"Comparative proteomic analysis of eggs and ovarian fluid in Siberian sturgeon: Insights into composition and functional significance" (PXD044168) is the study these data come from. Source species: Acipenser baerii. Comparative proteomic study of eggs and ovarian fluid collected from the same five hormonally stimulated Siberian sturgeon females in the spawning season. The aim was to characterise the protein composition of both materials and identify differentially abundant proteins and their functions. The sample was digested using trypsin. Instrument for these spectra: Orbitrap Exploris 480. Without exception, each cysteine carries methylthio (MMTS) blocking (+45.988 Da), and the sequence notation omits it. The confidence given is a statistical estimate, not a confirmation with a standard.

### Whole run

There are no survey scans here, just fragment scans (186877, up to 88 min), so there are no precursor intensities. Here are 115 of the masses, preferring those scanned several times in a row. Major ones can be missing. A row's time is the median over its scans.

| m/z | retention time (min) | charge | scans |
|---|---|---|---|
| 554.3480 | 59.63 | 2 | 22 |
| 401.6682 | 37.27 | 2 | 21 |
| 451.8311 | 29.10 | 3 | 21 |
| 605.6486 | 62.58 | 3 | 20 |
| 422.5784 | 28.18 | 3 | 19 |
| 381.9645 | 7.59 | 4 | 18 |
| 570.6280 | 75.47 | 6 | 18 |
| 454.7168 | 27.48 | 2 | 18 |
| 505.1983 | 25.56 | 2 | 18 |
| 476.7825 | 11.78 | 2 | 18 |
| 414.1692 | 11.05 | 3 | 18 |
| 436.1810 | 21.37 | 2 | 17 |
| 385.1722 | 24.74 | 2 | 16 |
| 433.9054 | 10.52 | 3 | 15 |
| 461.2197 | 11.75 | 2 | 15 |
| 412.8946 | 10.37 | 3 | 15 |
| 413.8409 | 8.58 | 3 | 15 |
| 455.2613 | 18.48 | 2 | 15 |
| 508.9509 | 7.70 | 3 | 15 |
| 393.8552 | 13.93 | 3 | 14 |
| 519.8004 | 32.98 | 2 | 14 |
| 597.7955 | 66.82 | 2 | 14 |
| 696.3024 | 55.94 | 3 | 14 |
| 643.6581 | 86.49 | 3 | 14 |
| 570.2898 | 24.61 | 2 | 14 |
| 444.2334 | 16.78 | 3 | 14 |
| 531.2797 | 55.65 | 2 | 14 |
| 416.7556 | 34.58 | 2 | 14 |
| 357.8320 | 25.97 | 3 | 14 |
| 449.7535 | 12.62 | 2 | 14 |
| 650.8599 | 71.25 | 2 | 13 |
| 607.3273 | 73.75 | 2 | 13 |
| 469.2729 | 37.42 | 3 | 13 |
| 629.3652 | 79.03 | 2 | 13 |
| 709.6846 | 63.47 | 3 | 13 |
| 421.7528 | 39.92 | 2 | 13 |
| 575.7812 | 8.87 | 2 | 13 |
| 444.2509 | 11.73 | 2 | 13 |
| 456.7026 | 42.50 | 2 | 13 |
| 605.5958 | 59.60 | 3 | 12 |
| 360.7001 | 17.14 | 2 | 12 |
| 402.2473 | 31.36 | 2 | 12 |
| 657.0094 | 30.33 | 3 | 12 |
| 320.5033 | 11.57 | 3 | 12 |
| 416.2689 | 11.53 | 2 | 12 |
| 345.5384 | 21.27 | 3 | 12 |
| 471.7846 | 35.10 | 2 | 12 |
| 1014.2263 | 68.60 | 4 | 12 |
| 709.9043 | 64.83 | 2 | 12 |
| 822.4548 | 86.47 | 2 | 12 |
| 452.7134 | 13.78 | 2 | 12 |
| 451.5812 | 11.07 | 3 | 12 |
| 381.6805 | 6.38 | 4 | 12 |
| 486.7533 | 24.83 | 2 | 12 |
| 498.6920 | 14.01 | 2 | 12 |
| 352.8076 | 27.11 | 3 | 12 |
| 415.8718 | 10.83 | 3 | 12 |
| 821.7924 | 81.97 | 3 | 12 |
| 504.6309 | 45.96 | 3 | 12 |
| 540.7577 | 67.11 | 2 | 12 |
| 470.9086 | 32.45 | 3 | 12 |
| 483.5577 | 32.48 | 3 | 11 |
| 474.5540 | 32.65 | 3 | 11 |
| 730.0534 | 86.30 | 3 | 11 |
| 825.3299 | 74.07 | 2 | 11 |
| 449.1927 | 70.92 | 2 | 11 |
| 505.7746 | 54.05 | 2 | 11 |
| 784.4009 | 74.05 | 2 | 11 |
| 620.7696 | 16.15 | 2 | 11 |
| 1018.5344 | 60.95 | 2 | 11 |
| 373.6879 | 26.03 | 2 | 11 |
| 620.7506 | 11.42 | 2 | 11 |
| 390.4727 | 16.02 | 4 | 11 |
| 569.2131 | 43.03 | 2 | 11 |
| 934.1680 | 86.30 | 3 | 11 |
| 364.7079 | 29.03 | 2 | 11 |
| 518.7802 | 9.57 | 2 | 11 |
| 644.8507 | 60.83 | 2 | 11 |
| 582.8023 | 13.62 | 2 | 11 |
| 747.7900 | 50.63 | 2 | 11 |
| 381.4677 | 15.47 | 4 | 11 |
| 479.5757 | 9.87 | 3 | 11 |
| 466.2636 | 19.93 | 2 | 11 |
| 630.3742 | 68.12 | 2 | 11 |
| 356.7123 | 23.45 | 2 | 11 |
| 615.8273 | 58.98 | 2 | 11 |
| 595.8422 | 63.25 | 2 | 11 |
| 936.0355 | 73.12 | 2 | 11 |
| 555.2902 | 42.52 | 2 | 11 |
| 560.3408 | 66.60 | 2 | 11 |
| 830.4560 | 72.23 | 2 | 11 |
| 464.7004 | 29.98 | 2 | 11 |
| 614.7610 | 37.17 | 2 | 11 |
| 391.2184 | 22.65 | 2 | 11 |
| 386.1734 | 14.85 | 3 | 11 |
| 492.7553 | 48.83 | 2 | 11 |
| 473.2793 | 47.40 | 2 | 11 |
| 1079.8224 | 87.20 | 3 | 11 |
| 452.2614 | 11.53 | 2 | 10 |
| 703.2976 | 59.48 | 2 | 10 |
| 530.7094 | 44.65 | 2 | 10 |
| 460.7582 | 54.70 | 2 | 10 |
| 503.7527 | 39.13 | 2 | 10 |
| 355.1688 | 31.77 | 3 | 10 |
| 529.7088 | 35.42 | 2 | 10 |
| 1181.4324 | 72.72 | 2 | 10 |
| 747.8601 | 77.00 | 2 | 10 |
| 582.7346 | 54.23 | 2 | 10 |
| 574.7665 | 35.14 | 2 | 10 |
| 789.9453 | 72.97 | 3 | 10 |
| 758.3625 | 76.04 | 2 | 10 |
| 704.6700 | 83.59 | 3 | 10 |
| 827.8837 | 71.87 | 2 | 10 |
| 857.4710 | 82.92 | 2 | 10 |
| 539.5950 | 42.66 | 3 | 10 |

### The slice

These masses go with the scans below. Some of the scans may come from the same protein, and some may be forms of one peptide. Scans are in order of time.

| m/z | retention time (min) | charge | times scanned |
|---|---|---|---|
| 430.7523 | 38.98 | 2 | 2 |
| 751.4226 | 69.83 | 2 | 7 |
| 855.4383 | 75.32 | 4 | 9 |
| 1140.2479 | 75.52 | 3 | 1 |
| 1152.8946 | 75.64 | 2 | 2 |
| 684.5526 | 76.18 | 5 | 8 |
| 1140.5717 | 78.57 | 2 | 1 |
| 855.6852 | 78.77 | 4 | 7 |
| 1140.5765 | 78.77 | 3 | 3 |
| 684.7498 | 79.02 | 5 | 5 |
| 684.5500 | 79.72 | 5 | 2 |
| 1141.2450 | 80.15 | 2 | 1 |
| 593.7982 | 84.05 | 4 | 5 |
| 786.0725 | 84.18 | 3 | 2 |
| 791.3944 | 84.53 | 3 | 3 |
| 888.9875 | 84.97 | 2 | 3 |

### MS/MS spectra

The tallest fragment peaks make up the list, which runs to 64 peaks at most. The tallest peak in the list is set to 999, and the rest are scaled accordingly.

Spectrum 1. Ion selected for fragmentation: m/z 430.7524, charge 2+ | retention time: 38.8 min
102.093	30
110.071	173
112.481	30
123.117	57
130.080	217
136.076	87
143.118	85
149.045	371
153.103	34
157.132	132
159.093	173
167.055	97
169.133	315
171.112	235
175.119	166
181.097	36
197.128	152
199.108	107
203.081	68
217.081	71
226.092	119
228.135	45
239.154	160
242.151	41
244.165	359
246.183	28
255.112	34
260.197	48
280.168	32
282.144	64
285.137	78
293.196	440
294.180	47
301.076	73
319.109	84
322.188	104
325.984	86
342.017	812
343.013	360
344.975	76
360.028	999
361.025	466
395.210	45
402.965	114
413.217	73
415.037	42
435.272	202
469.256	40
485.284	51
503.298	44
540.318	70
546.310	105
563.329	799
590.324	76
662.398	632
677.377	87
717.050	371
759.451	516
Labelled peaks:
171.112 → a2+
175.119 → y1+
181.097 → b2-H2O+
199.108 → b2+
280.168 → b3-H2O+
322.188 → y2+
435.272 → y3+
563.329 → y4+
662.398 → y5+
759.451 → y6+
Interpretation: TPVQLFR
P(correct): 99%
Also possible: -

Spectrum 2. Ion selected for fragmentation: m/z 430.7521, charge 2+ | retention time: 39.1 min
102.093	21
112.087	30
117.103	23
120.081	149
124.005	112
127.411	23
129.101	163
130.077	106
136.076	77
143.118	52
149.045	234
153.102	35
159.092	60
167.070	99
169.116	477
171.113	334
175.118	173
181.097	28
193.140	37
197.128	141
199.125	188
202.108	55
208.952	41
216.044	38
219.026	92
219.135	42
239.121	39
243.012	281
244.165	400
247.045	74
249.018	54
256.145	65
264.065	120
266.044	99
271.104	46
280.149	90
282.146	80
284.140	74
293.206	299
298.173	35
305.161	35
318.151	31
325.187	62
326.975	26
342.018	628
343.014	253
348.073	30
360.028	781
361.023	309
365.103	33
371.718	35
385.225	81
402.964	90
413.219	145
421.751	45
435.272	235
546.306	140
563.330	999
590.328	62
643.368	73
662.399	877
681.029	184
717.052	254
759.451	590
Same precursor as scan 1 and at about the same time. Recurring here: that scan's y1+, y3+, y4+, y5+ and y6+.
Labelled peaks:
112.087 → imm(R-NH3)
120.081 → imm(F)
171.113 → a2+
175.118 → y1+
181.097 → b2-H2O+
298.173 → b3+
305.161 → y2-NH3+
325.187 → internal PVQ
371.718 → y6-NH3++
421.751 → precursor-H2O++
435.272 → y3+
546.306 → y4-NH3+
563.330 → y4+
662.399 → y5+
759.451 → y6+
Interpretation: TPVQLFR
P(correct): 98%
Also possible: -

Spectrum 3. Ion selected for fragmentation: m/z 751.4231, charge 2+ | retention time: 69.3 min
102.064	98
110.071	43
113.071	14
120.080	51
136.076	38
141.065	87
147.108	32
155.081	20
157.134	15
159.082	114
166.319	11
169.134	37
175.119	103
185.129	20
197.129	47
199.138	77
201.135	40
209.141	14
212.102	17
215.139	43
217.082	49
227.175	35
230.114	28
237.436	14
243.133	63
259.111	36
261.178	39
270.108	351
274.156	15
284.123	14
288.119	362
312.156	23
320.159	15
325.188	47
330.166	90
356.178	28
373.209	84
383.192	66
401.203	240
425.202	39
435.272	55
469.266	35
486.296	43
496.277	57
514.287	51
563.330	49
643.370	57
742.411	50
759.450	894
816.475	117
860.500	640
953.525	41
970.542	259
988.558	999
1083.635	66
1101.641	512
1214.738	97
Against scan 1, this peptide measures about 641.34 Da heavier. Recurring here: scan 1's y1+, y3+, y4+ and y6+.
Labelled peaks:
120.080 → imm(F)
141.065 → b2-H2O+
169.134 → internal PV-CO
175.119 → y1+
197.129 → internal PV
212.102 → internal QT-H2O
215.139 → internal EL-CO
217.082 → internal SE
227.175 → internal LL
230.114 → internal QT
243.133 → internal EL
270.108 → b3-H2O+
288.119 → b3+
312.156 → internal SEL-H2O
325.188 → internal PVQ
330.166 → internal SEL
373.209 → a4+
383.192 → b4-H2O+
401.203 → b4+
435.272 → y3+
486.296 → a5+
496.277 → b5-H2O+
514.287 → b5+
563.330 → y4+
742.411 → precursor-H2O++
759.450 → y6+
860.500 → y7+
970.542 → y8-H2O+
988.558 → y8+
1083.635 → y9-H2O+
1101.641 → y9+
Interpretation: ASELLQTPVQLFR
P(correct): 99%
Also possible: -

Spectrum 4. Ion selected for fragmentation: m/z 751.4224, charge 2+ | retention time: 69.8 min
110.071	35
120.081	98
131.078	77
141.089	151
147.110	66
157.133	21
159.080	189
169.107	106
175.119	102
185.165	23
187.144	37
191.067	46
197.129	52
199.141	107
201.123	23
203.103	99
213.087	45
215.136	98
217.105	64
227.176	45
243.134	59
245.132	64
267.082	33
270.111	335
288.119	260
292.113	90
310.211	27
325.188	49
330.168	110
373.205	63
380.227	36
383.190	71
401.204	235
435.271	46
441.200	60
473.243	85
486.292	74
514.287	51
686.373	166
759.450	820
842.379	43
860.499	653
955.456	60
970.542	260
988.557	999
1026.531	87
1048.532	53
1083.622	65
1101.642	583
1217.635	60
The same precursor as scan 3. Recurring here: scan 3's b4+, b5+, y1+, y3+, y6+, y7+, y8+ and y9+.
Labelled peaks:
120.081 → imm(F)
175.119 → y1+
197.129 → internal PV
227.176 → internal LL
243.134 → internal EL
270.111 → b3-H2O+
288.119 → b3+
325.188 → internal PVQ
330.168 → internal SEL
373.205 → a4+
380.227 → y6++
383.190 → b4-H2O+
401.204 → b4+
435.271 → y3+
486.292 → a5+
514.287 → b5+
759.450 → y6+
860.499 → y7+
970.542 → y8-H2O+
988.557 → y8+
1083.622 → y9-H2O+
1101.642 → y9+
Interpretation: ASELLQTPVQLFR
P(correct): 99%
Also possible: -

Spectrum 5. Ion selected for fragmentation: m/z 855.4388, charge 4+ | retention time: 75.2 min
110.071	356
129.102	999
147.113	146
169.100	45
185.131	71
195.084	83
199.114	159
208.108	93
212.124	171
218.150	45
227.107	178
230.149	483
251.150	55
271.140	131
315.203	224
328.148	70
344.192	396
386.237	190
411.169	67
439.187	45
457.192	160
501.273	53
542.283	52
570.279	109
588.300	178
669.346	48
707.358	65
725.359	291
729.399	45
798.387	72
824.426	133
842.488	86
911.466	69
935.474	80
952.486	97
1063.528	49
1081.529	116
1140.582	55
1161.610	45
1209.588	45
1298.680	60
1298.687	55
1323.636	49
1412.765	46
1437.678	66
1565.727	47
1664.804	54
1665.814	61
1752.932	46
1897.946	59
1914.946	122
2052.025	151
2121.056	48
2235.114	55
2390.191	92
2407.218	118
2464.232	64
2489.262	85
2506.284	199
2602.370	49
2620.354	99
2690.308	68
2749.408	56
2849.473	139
Labelled peaks:
110.071 → imm(H)
129.102 → y1-H2O+
147.113 → y1+
212.124 → b4-H2O++
218.150 → y2+
230.149 → b2+
251.150 → internal LH
315.203 → y3+
344.192 → b3+
386.237 → y4+
457.192 → internal PETE
501.273 → y5+
570.279 → b5+
588.300 → y6+
669.346 → internal PETEIV
707.358 → y7-H2O+
725.359 → y7+
824.426 → y8+
935.474 → y9-NH3+
952.486 → y9+
1063.528 → y10-H2O+
1081.529 → y10+
1209.588 → y11+
1323.636 → y12+
1437.678 → y13+
1565.727 → y14+
1664.804 → y15+
1665.814 → y15+ M+1
1897.946 → y17-NH3+
1914.946 → y17+
2052.025 → y18+
2390.191 → y21-NH3+
2407.218 → y21+
2489.262 → y22-NH3+
2506.284 → y22+
2602.370 → y23-NH3+
2849.473 → y25+
Interpretation: TKNPETEIVEILHHLVQNNQEQVHSDAPAK
P(correct): 99%
Also possible: -

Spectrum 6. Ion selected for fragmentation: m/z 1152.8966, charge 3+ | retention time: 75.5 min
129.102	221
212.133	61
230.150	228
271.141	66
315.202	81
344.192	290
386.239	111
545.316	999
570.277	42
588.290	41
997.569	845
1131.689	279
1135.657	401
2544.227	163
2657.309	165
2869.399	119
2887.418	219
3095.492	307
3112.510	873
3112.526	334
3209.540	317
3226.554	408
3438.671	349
Labelled peaks:
129.102 → y1-H2O+
230.150 → b2+
315.202 → y3+
344.192 → b3+
386.239 → y4+
570.277 → internal PETEI
2544.227 → y22+
2657.309 → y23+
2869.399 → b24+
2887.418 → y25+
3095.492 → y27-H2O+
3209.540 → y28-H2O+
Interpretation: TKNPETEIVEILHHLVQNNQEQVHSDAPAK + a calcium ion in place of two protons (+37.947 Da) (site open)
P(correct): 40%
Also possible: something else [60%]

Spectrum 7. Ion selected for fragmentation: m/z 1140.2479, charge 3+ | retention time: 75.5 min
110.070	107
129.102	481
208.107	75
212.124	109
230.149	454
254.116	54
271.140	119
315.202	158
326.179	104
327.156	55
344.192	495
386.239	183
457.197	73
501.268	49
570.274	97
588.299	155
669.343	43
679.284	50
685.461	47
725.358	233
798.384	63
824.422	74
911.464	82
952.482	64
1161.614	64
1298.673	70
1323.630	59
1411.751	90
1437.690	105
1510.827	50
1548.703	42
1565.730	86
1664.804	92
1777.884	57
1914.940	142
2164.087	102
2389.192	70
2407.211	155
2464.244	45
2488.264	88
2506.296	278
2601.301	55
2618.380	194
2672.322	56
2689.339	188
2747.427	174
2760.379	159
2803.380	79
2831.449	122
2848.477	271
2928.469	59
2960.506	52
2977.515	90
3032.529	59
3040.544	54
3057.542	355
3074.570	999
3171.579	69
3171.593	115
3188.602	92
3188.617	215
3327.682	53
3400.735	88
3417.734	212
Same neutral mass as scan 5, at another charge and at about the same time. The peaks in common include that scan's y8+, y9+, y12+, y14+, y15+, y17+, y21+ and y22+.
Labelled peaks:
110.070 → imm(H)
129.102 → y1-H2O+
212.124 → b4-H2O++
230.149 → b2+
315.202 → y3+
326.179 → b3-H2O+
344.192 → b3+
386.239 → y4+
501.268 → y5+
570.274 → internal PETEI
588.299 → y6+
669.343 → internal PETEIV
725.358 → y7+
824.422 → y8+
952.482 → y9+
1323.630 → y12+
1548.703 → y14-NH3+
1565.730 → y14+
1664.804 → y15+
1777.884 → y16+
1914.940 → y17+
2389.192 → y21-H2O+
2407.211 → y21+
2488.264 → y22-H2O+
2506.296 → y22+
2831.449 → b24+
2960.506 → y26-H2O+
3057.542 → y27-H2O+
3171.579 → y28-H2O+
Interpretation: TKNPETEIVEILHHLVQNNQEQVHSDAPAK
P(correct): 99%
Also possible: -

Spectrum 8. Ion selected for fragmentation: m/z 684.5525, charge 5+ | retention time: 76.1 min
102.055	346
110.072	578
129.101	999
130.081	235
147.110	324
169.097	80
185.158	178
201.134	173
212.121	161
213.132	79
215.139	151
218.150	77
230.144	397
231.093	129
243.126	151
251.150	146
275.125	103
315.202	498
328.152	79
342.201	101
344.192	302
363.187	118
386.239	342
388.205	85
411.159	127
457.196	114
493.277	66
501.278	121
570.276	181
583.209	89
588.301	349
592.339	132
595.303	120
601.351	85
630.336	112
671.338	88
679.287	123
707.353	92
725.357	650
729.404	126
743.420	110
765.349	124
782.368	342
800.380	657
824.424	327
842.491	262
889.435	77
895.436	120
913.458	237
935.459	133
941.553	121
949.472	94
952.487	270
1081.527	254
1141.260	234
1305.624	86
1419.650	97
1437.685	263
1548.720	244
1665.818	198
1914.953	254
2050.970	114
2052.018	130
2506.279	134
Same neutral mass as scan 5, in a different charge state. The peaks in common include that scan's y7+, y8+, y9+, y10+, y13+, y17+, y18+ and y22+.
Labelled peaks:
102.055 → imm(E)
110.072 → imm(H)
129.101 → y1-H2O+
147.110 → y1+
169.097 → internal AP
212.121 → b4-H2O++
218.150 → y2+
251.150 → internal LH
275.125 → internal HH
315.202 → y3+
328.152 → internal PET
342.201 → internal EIV
344.192 → b3+
363.187 → y7++
386.239 → y4+
411.159 → internal HSDA
457.196 → internal PETE
493.277 → internal EILH
570.276 → internal PETEI
588.301 → y6+
671.338 → b6+
707.353 → y7-H2O+
725.357 → y7+
782.368 → b7-H2O+
800.380 → b7+
824.424 → y8+
889.435 → y16++
895.436 → b8-H2O+
913.458 → b8+
935.459 → y9-NH3+
949.472 → y17-NH3++
952.487 → y9+
1081.527 → y10+
1305.624 → y12-H2O+
1419.650 → y13-H2O+
1437.685 → y13+
1548.720 → y14-NH3+
1914.953 → y17+
2052.018 → y18+
2506.279 → y22+
Interpretation: TKNPETEIVEILHHLVQNNQEQVHSDAPAK
P(correct): 99%
Also possible: -

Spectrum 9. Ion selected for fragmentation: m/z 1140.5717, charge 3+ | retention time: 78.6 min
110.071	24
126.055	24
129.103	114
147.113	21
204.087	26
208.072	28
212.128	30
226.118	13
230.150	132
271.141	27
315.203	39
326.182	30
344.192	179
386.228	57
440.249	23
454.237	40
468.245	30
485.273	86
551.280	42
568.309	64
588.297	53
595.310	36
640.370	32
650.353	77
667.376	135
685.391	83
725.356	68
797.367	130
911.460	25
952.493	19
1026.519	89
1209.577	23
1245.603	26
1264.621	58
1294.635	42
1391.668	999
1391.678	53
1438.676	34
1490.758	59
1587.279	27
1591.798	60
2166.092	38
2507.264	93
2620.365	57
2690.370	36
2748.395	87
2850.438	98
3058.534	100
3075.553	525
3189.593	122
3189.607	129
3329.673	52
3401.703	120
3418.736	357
Labelled peaks:
110.071 → imm(H)
129.103 → y1-H2O+
147.113 → y1+
230.150 → b2+
315.203 → y3+
326.182 → b3-H2O+
344.192 → b3+
588.297 → y6+
725.356 → y7+
952.493 → y9+
1209.577 → y11+
1438.676 → y13+
1587.279 → y28-NH3++
2166.092 → y19+
2507.264 → y22+
2620.365 → y23+
2850.438 → y25+
3058.534 → y27-H2O+
Interpretation: TKNPETEIVEILHHLVQNN(deam)QEQVHSDAPAK
P(correct): 45%
Also possible: TKNPETEIVEILHHLVQN(deam)NQEQVHSDAPAK [40%]; something else [15%]

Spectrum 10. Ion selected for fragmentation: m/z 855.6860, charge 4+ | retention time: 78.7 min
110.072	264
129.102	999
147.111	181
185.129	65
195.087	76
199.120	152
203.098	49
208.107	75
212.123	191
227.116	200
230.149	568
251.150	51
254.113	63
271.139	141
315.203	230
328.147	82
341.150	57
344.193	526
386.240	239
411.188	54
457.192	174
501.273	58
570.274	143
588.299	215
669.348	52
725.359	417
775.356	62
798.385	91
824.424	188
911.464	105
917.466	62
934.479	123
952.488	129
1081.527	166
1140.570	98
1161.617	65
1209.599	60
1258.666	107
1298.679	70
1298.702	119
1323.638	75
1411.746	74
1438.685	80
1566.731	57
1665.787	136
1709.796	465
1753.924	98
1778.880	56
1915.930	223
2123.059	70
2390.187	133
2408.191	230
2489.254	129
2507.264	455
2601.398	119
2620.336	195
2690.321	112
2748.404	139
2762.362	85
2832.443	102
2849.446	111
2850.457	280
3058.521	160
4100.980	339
Relative to scan 8, this peptide measures about 0.99 Da heavier. Recurring here: that scan's y1+, y3+, y4+, y6+, y7+, y8+, y9+ and y10+. Shifted by that mass: that scan's y17+ to 1915.930, y22+ to 2507.264.
Labelled peaks:
110.072 → imm(H)
129.102 → y1-H2O+
147.111 → y1+
212.123 → b4-H2O++
230.149 → b2+
251.150 → internal LH
315.203 → y3+
344.193 → b3+
386.240 → y4+
457.192 → internal PETE
501.273 → y5+
570.274 → internal PETEI
588.299 → y6+
669.348 → internal PETEIV
725.359 → y7+
775.356 → y14-NH3++
824.424 → y8+
934.479 → y9-H2O+
952.488 → y9+
1081.527 → y10+
1209.599 → y11+
1298.679 → b22++
1323.638 → y12+
1566.731 → y14+
1665.787 → y15+
1778.880 → y16+
1915.930 → y17+
2390.187 → y21-H2O+
2408.191 → y21+
2489.254 → y22-H2O+
2507.264 → y22+
2620.336 → y23+
2832.443 → b24+
2850.457 → y25+
3058.521 → y27-H2O+
Interpretation: TKNPETEIVEILHHLVQN(deam)NQEQVHSDAPAK
P(correct): 70%
Also possible: TKNPETEIVEILHHLVQ(deam)NNQEQVHSDAPAK [15%]; TKNPETEIVEILHHLVQNN(deam)QEQVHSDAPAK [10%]

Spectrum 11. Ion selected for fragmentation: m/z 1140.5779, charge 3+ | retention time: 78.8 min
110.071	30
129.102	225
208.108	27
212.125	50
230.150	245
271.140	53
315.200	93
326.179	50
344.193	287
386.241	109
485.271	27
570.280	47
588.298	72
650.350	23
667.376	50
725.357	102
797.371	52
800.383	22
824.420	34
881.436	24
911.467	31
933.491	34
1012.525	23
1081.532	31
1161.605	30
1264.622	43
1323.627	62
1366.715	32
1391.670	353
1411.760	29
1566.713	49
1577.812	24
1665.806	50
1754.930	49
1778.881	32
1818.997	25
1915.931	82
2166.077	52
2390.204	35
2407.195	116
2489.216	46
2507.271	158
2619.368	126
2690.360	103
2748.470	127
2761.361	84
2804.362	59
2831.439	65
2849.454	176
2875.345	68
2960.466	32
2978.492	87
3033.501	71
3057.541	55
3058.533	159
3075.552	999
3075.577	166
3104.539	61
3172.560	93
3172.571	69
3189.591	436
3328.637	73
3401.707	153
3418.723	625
Relative to scan 8, the neutral mass is about 0.99 Da heavier. The peaks in common include that scan's b3+, b7+, y3+, y4+, y6+, y7+, y8+ and y10+. Moved by the same mass: scan 8's y17+ to 1915.931, y22+ to 2507.271.
Labelled peaks:
110.071 → imm(H)
129.102 → y1-H2O+
212.125 → b4-H2O++
230.150 → b2+
315.200 → y3+
326.179 → b3-H2O+
344.193 → b3+
386.241 → y4+
570.280 → b5+
588.298 → y6+
725.357 → y7+
800.383 → b7+
824.420 → y8+
881.436 → y16-NH3++
1012.525 → b9+
1081.532 → y10+
1161.605 → b20-NH3++
1323.627 → y12+
1566.713 → y14+
1665.806 → y15+
1754.930 → b15+
1778.881 → y16+
1915.931 → y17+
2166.077 → y19+
2390.204 → y21-H2O+
2489.216 → y22-H2O+
2507.271 → y22+
3058.533 → y27-H2O+
3172.571 → y28-H2O+
Interpretation: TKNPETEIVEILHHLVQN(deam)NQEQVHSDAPAK
P(correct): 80%
Also possible: TKNPETEIVEILHHLVQ(deam)NNQEQVHSDAPAK [15%]

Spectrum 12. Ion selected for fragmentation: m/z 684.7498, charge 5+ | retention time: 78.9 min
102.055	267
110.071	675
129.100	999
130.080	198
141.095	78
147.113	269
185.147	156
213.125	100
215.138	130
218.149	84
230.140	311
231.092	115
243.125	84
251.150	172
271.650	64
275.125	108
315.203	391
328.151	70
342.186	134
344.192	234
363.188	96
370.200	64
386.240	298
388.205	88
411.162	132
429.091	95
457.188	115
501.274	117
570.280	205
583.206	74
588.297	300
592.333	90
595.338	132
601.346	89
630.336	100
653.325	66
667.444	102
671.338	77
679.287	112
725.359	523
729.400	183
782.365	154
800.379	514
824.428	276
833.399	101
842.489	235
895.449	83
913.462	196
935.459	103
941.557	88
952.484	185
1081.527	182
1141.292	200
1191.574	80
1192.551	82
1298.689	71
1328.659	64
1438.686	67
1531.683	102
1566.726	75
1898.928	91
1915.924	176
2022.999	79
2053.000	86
Labelled peaks:
102.055 → imm(E)
110.071 → imm(H)
129.100 → y1-H2O+
147.113 → y1+
213.125 → b2-NH3+
218.149 → y2+
251.150 → internal LH
275.125 → internal HH
315.203 → y3+
328.151 → internal PET
344.192 → b3+
363.188 → y7++
386.240 → y4+
411.162 → internal HSDA
501.274 → y5+
570.280 → b5+
588.297 → y6+
653.325 → b6-H2O+
671.338 → b6+
725.359 → y7+
782.365 → b7-H2O+
800.379 → b7+
824.428 → y8+
833.399 → y15++
895.449 → b8-H2O+
913.462 → b8+
935.459 → y9-NH3+
952.484 → y9+
1081.527 → y10+
1191.574 → y11-H2O+
1192.551 → y11-NH3+
1566.726 → y14+
1915.924 → y17+
2053.000 → y18+
Interpretation: TKNPETEIVEILHHLVQNN(deam)QEQVHSDAPAK
P(correct): 45%
Also possible: TKNPETEIVEILHHLVQN(deam)NQEQVHSDAPAK [40%]; TKNPETEIVEILHHLVQ(deam)NNQEQVHSDAPAK [10%]

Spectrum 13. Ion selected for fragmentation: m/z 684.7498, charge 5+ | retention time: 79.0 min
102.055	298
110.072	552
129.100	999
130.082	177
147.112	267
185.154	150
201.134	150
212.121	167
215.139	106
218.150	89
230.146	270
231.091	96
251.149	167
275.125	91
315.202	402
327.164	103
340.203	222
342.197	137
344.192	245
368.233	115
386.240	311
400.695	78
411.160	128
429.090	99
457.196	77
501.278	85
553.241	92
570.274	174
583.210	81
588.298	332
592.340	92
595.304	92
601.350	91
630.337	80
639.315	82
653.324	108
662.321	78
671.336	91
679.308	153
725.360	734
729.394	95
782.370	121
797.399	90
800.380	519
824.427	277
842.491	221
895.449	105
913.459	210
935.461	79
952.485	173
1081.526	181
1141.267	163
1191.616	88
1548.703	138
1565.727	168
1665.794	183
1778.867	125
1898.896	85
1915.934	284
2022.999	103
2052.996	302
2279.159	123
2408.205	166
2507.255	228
Against scan 8, the neutral mass is about 0.99 Da heavier. The peaks in common include scan 8's y2+, y3+, y4+, y6+, y7+, y8+, y9+ and y10+. Moved by the same mass: that scan's y17+ to 1915.934, y18+ to 2052.996, y22+ to 2507.255.
Labelled peaks:
102.055 → imm(E)
110.072 → imm(H)
147.112 → y1+
212.121 → b4-H2O++
218.150 → y2+
230.146 → b2+
251.149 → internal LH
275.125 → internal HH
315.202 → y3+
327.164 → b3-NH3+
344.192 → b3+
386.240 → y4+
400.695 → b7++
411.160 → internal HSDA
457.196 → internal PETE
570.274 → internal PETEI
588.298 → y6+
639.315 → y17+++
653.324 → b6-H2O+
662.321 → y12++
671.336 → b6+
725.360 → y7+
782.370 → b7-H2O+
800.380 → b7+
824.427 → y8+
895.449 → b8-H2O+
913.459 → b8+
935.461 → y9-NH3+
952.485 → y9+
1081.526 → y10+
1548.703 → y14-H2O+
1665.794 → y15+
1778.867 → y16+
1898.896 → y17-NH3+
1915.934 → y17+
2052.996 → y18+
2279.159 → y20+
2408.205 → y21+
2507.255 → y22+
Interpretation: TKNPETEIVEILHHLVQN(deam)NQEQVHSDAPAK
P(correct): 70%
Also possible: TKNPETEIVEILHHLVQ(deam)NNQEQVHSDAPAK [10%]; TKNPETEIVEILHHLVQNNQEQVHSDAPAK via the M+1 peak [5%]

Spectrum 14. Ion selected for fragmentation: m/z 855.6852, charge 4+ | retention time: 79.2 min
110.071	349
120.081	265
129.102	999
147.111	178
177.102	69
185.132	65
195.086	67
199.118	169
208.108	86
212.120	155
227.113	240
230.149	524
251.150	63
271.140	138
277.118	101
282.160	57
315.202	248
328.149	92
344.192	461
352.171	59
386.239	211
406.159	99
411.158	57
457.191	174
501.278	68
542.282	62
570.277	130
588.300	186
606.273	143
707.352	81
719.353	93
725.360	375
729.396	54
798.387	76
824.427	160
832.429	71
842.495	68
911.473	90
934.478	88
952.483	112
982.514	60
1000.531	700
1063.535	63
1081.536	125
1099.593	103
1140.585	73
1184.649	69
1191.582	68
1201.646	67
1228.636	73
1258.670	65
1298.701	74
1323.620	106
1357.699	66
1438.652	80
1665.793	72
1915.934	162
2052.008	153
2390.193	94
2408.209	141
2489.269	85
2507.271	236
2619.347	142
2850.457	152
Against scan 8, this peptide measures about 0.99 Da heavier. The peaks in common include scan 8's y1+, y3+, y4+, y6+, y7+, y8+, y9+ and y10+. Moved by the same mass: scan 8's y13+ to 1438.652, y17+ to 1915.934, y22+ to 2507.271.
Labelled peaks:
110.071 → imm(H)
129.102 → y1-H2O+
147.111 → y1+
212.120 → b4-H2O++
230.149 → b2+
251.150 → internal LH
315.202 → y3+
328.149 → internal PET
344.192 → b3+
386.239 → y4+
457.191 → internal PETE
570.277 → b5+
588.300 → y6+
707.352 → y7-H2O+
725.360 → y7+
824.427 → y8+
934.478 → y9-H2O+
952.483 → y9+
982.514 → b17-H2O++
1063.535 → y10-H2O+
1081.536 → y10+
1140.585 → precursor+++
1191.582 → y11-H2O+
1323.620 → y12+
1438.652 → y13+
1665.793 → y15+
1915.934 → y17+
2390.193 → y21-H2O+
2408.209 → y21+
2489.269 → y22-H2O+
2507.271 → y22+
2850.457 → y25+
Interpretation: TKNPETEIVEILHHLVQN(deam)NQEQVHSDAPAK
P(correct): 75%
Also possible: TKNPETEIVEILHHLVQNN(deam)QEQVHSDAPAK [15%]; TKNPETEIVEILHHLVQ(deam)NNQEQVHSDAPAK [5%]

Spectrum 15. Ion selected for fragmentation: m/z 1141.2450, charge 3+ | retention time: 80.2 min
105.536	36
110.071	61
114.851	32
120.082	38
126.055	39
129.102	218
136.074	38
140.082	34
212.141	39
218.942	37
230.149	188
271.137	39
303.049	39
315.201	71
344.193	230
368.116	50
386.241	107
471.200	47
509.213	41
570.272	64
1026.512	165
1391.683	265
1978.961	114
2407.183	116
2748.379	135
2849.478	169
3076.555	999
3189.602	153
Labelled peaks:
110.071 → imm(H)
129.102 → y1-H2O+
212.141 → b2-H2O+
230.149 → b2+
315.201 → y3+
344.193 → b3+
386.241 → y4+
3076.555 → y27+
Interpretation: TKNPETEIVEILHHLVQN(deam)NQEQVHSDAPAK via the M+2 peak
P(correct): 15%
Also possible: TKNPETEIVEILHHLVQNN(deam)QEQVHSDAPAK via the M+2 peak [15%]; TKNPETEIVEILHHLVQNNQEQVHSDAPAK via the M+3 peak [10%]; something else [60%]

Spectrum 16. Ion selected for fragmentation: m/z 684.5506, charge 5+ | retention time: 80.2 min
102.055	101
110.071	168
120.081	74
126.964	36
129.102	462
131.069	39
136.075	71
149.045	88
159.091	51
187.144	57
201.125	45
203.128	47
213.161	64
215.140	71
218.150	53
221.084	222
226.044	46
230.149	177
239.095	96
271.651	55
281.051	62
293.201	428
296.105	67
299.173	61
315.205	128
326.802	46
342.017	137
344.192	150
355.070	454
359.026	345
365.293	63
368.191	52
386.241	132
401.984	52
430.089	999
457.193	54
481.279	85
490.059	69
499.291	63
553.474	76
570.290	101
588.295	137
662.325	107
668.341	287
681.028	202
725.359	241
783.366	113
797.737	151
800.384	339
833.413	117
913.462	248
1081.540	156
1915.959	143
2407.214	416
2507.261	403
Same neutral mass as scan 7, in a different charge state, but 5 min later. The peaks in common include that scan's b2+, b3+, y3+, y4+, y6+, y7+ and y21+.
Labelled peaks:
102.055 → imm(E)
110.071 → imm(H)
129.102 → y1-H2O+
201.125 → y2-NH3+
218.150 → y2+
230.149 → b2+
315.205 → y3+
344.192 → b3+
386.241 → y4+
457.193 → internal PETE
570.290 → b5+
588.295 → y6+
662.325 → y12++
725.359 → y7+
783.366 → y14++
800.384 → b7+
913.462 → b8+
1081.540 → y10+
2407.214 → y21+
Interpretation: TKNPETEIVEILHHLVQNNQEQVHSDAPAK
P(correct): 90%
Also possible: -

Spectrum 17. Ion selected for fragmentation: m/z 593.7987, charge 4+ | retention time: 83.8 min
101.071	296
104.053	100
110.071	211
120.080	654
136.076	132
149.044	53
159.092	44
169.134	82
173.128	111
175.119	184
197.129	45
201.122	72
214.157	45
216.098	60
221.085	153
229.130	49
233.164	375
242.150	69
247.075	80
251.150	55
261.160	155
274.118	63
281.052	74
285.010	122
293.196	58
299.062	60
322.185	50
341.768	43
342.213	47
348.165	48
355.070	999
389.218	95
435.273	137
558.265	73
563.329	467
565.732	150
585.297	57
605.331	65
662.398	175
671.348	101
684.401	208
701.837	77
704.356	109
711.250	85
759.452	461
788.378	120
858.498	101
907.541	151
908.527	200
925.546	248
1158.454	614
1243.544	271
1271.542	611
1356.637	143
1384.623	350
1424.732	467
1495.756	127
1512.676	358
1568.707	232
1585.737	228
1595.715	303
Compared with scan 3, this peptide measures about 870.33 Da heavier. Shared peaks include that scan's y1+, y3+, y4+ and y6+. Shifted by that mass: that scan's b3+ to 1158.454 (b10+ here), b4+ to 1271.542 (b11+ here), b5+ to 1384.623 (b12+ here).
Labelled peaks:
101.071 → imm(Q)
110.071 → imm(H)
120.080 → imm(F)
136.076 → imm(Y)
169.134 → internal PV-CO
173.128 → internal SL-CO
175.119 → y1+
197.129 → internal PV
201.122 → internal SL
214.157 → internal LQ-CO
233.164 → internal LF-CO
242.150 → internal LQ
251.150 → internal LH
261.160 → internal LF
322.185 → y2+
389.218 → internal QLF
435.273 → y3+
558.265 → b5+
563.329 → y4+
662.398 → y5+
759.452 → y6+
1158.454 → b10+
1243.544 → a11+
1271.542 → b11+
1384.623 → b12+
1512.676 → b13+
1595.715 → b14-H2O+
Interpretation: GSLHYQFASELLQTPVQLFR with a calcium ion in place of two protons (+37.947 Da) (unlocalised)
P(correct): 90%
Also possible: -

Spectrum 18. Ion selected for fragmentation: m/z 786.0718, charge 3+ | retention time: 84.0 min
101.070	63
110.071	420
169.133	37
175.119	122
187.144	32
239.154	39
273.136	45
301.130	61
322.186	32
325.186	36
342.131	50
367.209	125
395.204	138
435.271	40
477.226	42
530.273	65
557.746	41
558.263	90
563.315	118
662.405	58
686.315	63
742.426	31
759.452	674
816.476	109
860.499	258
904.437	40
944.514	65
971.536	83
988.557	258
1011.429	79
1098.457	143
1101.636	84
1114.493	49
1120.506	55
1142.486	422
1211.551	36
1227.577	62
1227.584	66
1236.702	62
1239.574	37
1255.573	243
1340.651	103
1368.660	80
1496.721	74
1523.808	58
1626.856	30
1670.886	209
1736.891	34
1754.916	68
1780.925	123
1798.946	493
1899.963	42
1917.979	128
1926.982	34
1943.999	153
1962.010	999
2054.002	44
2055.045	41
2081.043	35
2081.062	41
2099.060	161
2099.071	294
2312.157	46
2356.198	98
Compared with scan 17, the neutral mass is about 15.97 Da lighter. The peaks in common include scan 17's b5+, y1+, y2+, y3+, y5+ and y6+. Moved by the same mass: scan 17's b10+ to 1142.486, b11+ to 1255.573, b12+ to 1368.660, b13+ to 1496.721.
Labelled peaks:
101.070 → imm(Q)
110.071 → imm(H)
175.119 → y1+
273.136 → internal HY-CO
301.130 → internal HY
322.186 → y2+
325.186 → internal PVQ
367.209 → a4+
395.204 → b4+
435.271 → y3+
530.273 → a5+
558.263 → b5+
662.405 → y5+
742.426 → y6-NH3+
759.452 → y6+
860.499 → y7+
904.437 → b8+
971.536 → y8-NH3+
988.557 → y8+
1101.636 → y9+
1114.493 → a10+
1142.486 → b10+
1227.577 → a11+
1255.573 → b11+
1368.660 → b12+
1496.721 → b13+
1523.808 → y13+
1670.886 → y14+
1780.925 → y15-H2O+
1798.946 → y15+
1943.999 → y16-H2O+
1962.010 → y16+
2081.062 → y17-H2O+
2099.071 → y17+
2356.198 → precursor+
Interpretation: GSLHYQFASELLQTPVQLFR plus a sodium ion in place of a proton (+21.982 Da), site not determined
P(correct): 90%
Also possible: -

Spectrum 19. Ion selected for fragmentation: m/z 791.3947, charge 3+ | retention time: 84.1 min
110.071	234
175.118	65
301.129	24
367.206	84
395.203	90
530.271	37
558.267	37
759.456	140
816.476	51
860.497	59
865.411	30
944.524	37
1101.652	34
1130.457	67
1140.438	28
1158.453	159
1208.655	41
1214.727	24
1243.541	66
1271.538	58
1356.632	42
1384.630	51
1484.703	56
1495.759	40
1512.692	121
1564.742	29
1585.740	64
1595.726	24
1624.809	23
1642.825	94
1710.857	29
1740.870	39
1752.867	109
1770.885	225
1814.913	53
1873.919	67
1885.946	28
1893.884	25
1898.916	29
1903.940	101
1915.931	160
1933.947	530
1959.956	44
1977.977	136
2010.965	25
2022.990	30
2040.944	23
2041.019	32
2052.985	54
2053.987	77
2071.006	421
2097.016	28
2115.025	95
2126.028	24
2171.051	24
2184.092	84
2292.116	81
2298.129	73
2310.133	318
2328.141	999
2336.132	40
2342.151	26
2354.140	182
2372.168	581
Labelled peaks:
110.071 → imm(H)
175.118 → y1+
395.203 → b4+
530.271 → a5+
558.267 → b5+
759.456 → y6+
860.497 → y7+
1101.652 → y9+
1130.457 → a10+
1140.438 → b10-H2O+
1158.453 → b10+
1214.727 → y10+
1243.541 → a11+
1271.538 → b11+
1356.632 → a12+
1384.630 → b12+
1512.692 → b13+
1595.726 → b14-H2O+
1814.913 → y15+
1959.956 → y16-H2O+
1977.977 → y16+
2097.016 → y17-H2O+
2115.025 → y17+
2298.129 → y19-NH3+
2372.168 → precursor+
Interpretation: GSLHYQFASELLQTPVQLFR plus a calcium ion in place of two protons (+37.947 Da), site not determined
P(correct): 40%
Also possible: something else [60%]

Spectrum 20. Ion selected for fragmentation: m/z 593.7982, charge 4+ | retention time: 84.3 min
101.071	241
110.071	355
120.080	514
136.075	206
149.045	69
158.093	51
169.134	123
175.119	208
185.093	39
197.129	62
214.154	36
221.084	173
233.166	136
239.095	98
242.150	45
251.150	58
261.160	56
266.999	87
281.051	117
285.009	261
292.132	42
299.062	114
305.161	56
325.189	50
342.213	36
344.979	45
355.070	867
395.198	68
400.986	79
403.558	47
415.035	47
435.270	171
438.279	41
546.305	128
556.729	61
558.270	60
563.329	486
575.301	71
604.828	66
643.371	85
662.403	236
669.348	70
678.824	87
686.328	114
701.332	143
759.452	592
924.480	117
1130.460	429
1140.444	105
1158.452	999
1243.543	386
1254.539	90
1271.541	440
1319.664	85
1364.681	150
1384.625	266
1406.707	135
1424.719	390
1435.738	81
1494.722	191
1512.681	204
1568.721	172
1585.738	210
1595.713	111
Same precursor as scan 17 and at about the same time. Shared peaks include scan 17's b11+, b12+, b13+, y1+, y3+, y4+, y5+ and y6+.
Labelled peaks:
101.071 → imm(Q)
110.071 → imm(H)
120.080 → imm(F)
136.075 → imm(Y)
158.093 → y1-NH3+
169.134 → internal PV-CO
175.119 → y1+
197.129 → internal PV
214.154 → internal LQ-CO
233.166 → internal LF-CO
242.150 → internal LQ
251.150 → internal LH
261.160 → internal LF
292.132 → internal YQ
305.161 → y2-NH3+
325.189 → internal PVQ
395.198 → b4+
435.270 → y3+
546.305 → y4-NH3+
558.270 → b5+
563.329 → y4+
662.403 → y5+
686.328 → b6+
759.452 → y6+
1130.460 → a10+
1140.444 → b10-H2O+
1158.452 → b10+
1243.543 → a11+
1271.541 → b11+
1364.681 → y11-NH3+
1384.625 → b12+
1512.681 → b13+
1595.713 → b14-H2O+
Interpretation: GSLHYQFASELLQTPVQLFR, carrying a calcium ion in place of two protons (+37.947 Da) at an undetermined site
P(correct): 90%
Also possible: -

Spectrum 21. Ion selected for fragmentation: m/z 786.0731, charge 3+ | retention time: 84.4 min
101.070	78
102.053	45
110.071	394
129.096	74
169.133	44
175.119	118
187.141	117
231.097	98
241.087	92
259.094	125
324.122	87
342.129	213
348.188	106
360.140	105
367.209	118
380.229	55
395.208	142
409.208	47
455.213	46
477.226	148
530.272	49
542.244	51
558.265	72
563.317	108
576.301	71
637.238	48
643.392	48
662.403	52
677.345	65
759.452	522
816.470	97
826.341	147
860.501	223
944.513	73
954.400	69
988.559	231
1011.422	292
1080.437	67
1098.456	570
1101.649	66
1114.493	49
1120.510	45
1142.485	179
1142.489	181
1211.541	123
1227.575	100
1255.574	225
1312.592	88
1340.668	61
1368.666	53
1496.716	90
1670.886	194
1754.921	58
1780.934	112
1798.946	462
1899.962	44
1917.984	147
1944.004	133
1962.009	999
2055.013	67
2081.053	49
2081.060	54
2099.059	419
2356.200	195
Same precursor as scan 18 and at about the same time. Recurring here: scan 18's y6+, y7+, y8+, y9+, y14+, y15+, y16+ and y17+.
Labelled peaks:
101.070 → imm(Q)
110.071 → imm(H)
175.119 → y1+
367.209 → a4+
380.229 → y6++
395.208 → b4+
530.272 → a5+
558.265 → b5+
662.403 → y5+
759.452 → y6+
860.501 → y7+
988.559 → y8+
1101.649 → y9+
1114.493 → a10+
1142.489 → b10+
1227.575 → a11+
1255.574 → b11+
1340.668 → a12+
1368.666 → b12+
1496.716 → b13+
1670.886 → y14+
1780.934 → y15-H2O+
1798.946 → y15+
1944.004 → y16-H2O+
1962.009 → y16+
2081.060 → y17-H2O+
2099.059 → y17+
2356.200 → precursor+
Interpretation: GSLHYQFASELLQTPVQLFR plus a sodium ion in place of a proton (+21.982 Da), site not determined
P(correct): 90%
Also possible: -

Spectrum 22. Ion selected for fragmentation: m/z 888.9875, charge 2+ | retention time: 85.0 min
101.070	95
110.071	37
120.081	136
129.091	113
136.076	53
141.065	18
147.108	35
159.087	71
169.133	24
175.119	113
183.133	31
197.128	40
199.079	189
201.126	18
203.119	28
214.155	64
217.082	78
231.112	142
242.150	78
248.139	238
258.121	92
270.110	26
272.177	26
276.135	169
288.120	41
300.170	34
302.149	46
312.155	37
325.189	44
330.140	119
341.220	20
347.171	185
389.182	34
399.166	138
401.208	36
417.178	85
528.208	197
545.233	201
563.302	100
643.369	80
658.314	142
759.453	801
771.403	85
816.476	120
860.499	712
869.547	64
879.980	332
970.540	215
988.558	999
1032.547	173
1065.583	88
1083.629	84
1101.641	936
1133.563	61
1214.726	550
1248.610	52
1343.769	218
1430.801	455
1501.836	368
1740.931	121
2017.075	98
Against scan 3, the neutral mass is about 275.13 Da heavier. Shared peaks include scan 3's y1+, y6+, y7+, y8+ and y9+.
Labelled peaks:
101.070 → a1+
120.081 → imm(F)
169.133 → internal PV-CO
175.119 → y1+
197.128 → internal PV
214.155 → internal LQ-CO
217.082 → internal SE
242.150 → internal LQ
248.139 → a2+
258.121 → b2-H2O+
270.110 → internal ASE-H2O
276.135 → b2+
288.120 → internal ASE
325.189 → internal PVQ
341.220 → internal VQL
347.171 → b3+
417.178 → b4-NH3+
545.233 → b5-H2O+
658.314 → b6-H2O+
759.453 → y6+
771.403 → b7-H2O+
860.499 → y7+
879.980 → precursor-H2O++
970.540 → y8-H2O+
988.558 → y8+
1083.629 → y9-H2O+
1101.641 → y9+
1214.726 → y10+
1343.769 → y11+
1430.801 → y12+
1501.836 → y13+
Interpretation: QFASELLQTPVQLFR
P(correct): 99%
Also possible: -

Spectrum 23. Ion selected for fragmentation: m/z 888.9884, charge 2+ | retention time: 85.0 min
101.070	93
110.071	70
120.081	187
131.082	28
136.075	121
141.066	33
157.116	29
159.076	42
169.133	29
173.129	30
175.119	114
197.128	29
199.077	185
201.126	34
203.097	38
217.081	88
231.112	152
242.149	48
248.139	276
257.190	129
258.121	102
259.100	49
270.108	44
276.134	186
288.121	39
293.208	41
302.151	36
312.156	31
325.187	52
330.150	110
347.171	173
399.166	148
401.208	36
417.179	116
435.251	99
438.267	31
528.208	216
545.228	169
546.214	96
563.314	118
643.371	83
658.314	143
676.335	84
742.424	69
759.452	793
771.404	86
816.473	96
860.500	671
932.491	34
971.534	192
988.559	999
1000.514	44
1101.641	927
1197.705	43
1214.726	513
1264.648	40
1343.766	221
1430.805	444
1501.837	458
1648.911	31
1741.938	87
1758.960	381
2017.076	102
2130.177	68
Same precursor as scan 22 and at about the same time. The peaks in common include scan 22's y6+, y7+, y8+, y9+, y10+, y11+, y12+ and y13+.
Labelled peaks:
101.070 → a1+
120.081 → imm(F)
131.082 → internal AS-CO
141.066 → internal AS-H2O
159.076 → internal AS
169.133 → internal PV-CO
175.119 → y1+
197.128 → internal PV
217.081 → internal SE
242.149 → internal LQ
248.139 → a2+
258.121 → b2-H2O+
270.108 → internal ASE-H2O
276.134 → b2+
288.121 → internal ASE
325.187 → internal PVQ
347.171 → b3+
417.179 → b4-NH3+
546.214 → b5-NH3+
658.314 → b6-H2O+
676.335 → b6+
742.424 → y6-NH3+
759.452 → y6+
771.404 → b7-H2O+
860.500 → y7+
971.534 → y8-NH3+
988.559 → y8+
1000.514 → b9-H2O+
1101.641 → y9+
1197.705 → y10-NH3+
1214.726 → y10+
1343.766 → y11+
1430.805 → y12+
1501.837 → y13+
1648.911 → y14+
Interpretation: QFASELLQTPVQLFR
P(correct): 99%
Also possible: -

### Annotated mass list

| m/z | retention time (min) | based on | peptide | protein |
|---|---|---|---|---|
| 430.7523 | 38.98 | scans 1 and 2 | TPVQLFR | Vitellogenin-like (A0AAD8G1Q3) |
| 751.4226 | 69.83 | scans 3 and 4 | ASELLQTPVQLFR | Vitellogenin-like (A0AAD8G1Q3) |
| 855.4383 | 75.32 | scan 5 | TKNPETEIVEILHHLVQNNQEQVHSDAPAK | Vitellogenin-like (A0AAD8G1Q3) |
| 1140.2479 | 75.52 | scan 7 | TKNPETEIVEILHHLVQNNQEQVHSDAPAK | Vitellogenin-like (A0AAD8G1Q3) |
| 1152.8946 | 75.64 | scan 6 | TKNPETEIVEILHHLVQNNQEQVHSDAPAK with a calcium ion in place of two protons (+37.947 Da); the site is not settled (only a guess) | Vitellogenin-like (A0AAD8G1Q3), if the peptide is right |
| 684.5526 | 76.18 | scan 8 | TKNPETEIVEILHHLVQNNQEQVHSDAPAK | Vitellogenin-like (A0AAD8G1Q3) |
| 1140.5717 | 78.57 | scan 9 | TKNPETEIVEILHHLVQNN(deam)QEQVHSDAPAK (site uncertain) | Vitellogenin-like (A0AAD8G1Q3) |
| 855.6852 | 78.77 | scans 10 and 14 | TKNPETEIVEILHHLVQN(deam)NQEQVHSDAPAK (site uncertain) | Vitellogenin-like (A0AAD8G1Q3) |
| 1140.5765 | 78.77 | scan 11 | TKNPETEIVEILHHLVQN(deam)NQEQVHSDAPAK (site uncertain) | Vitellogenin-like (A0AAD8G1Q3) |
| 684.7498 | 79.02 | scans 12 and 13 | TKNPETEIVEILHHLVQN(deam)NQEQVHSDAPAK (modification uncertain) | Vitellogenin-like (A0AAD8G1Q3) |
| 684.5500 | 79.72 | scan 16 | TKNPETEIVEILHHLVQNNQEQVHSDAPAK | Vitellogenin-like (A0AAD8G1Q3) |
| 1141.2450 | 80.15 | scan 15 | TKNPETEIVEILHHLVQN(deam)NQEQVHSDAPAK via the M+2 peak (only a guess) | Vitellogenin-like (A0AAD8G1Q3), if the peptide is right |
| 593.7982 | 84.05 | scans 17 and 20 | GSLHYQFASELLQTPVQLFR, carrying a calcium ion in place of two protons (+37.947 Da) at an undetermined site | Vitellogenin-like (A0AAD8G1Q3) |
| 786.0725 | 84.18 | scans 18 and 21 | GSLHYQFASELLQTPVQLFR + a sodium ion in place of a proton (+21.982 Da) (site open) | Vitellogenin-like (A0AAD8G1Q3) |
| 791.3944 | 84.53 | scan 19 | GSLHYQFASELLQTPVQLFR with a calcium ion in place of two protons (+37.947 Da); the site is not settled (only a guess) | Vitellogenin-like (A0AAD8G1Q3), if the peptide is right |
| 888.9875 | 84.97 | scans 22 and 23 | QFASELLQTPVQLFR | Vitellogenin-like (A0AAD8G1Q3) |

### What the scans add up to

- Scans 1, 2, 3, 4, 5, 7, 8, 9, 10, 11, 12, 13, 14, 16, 17, 18, 20, 21, 22 and 23: 5 peptides of Vitellogenin-like (AOXY_G13922, A0AAD8G1Q3, Acipenser oxyrinchus). These scans cover residues 283-332 of its 1749 residues. Scans 6, 15 and 19 may belong here too.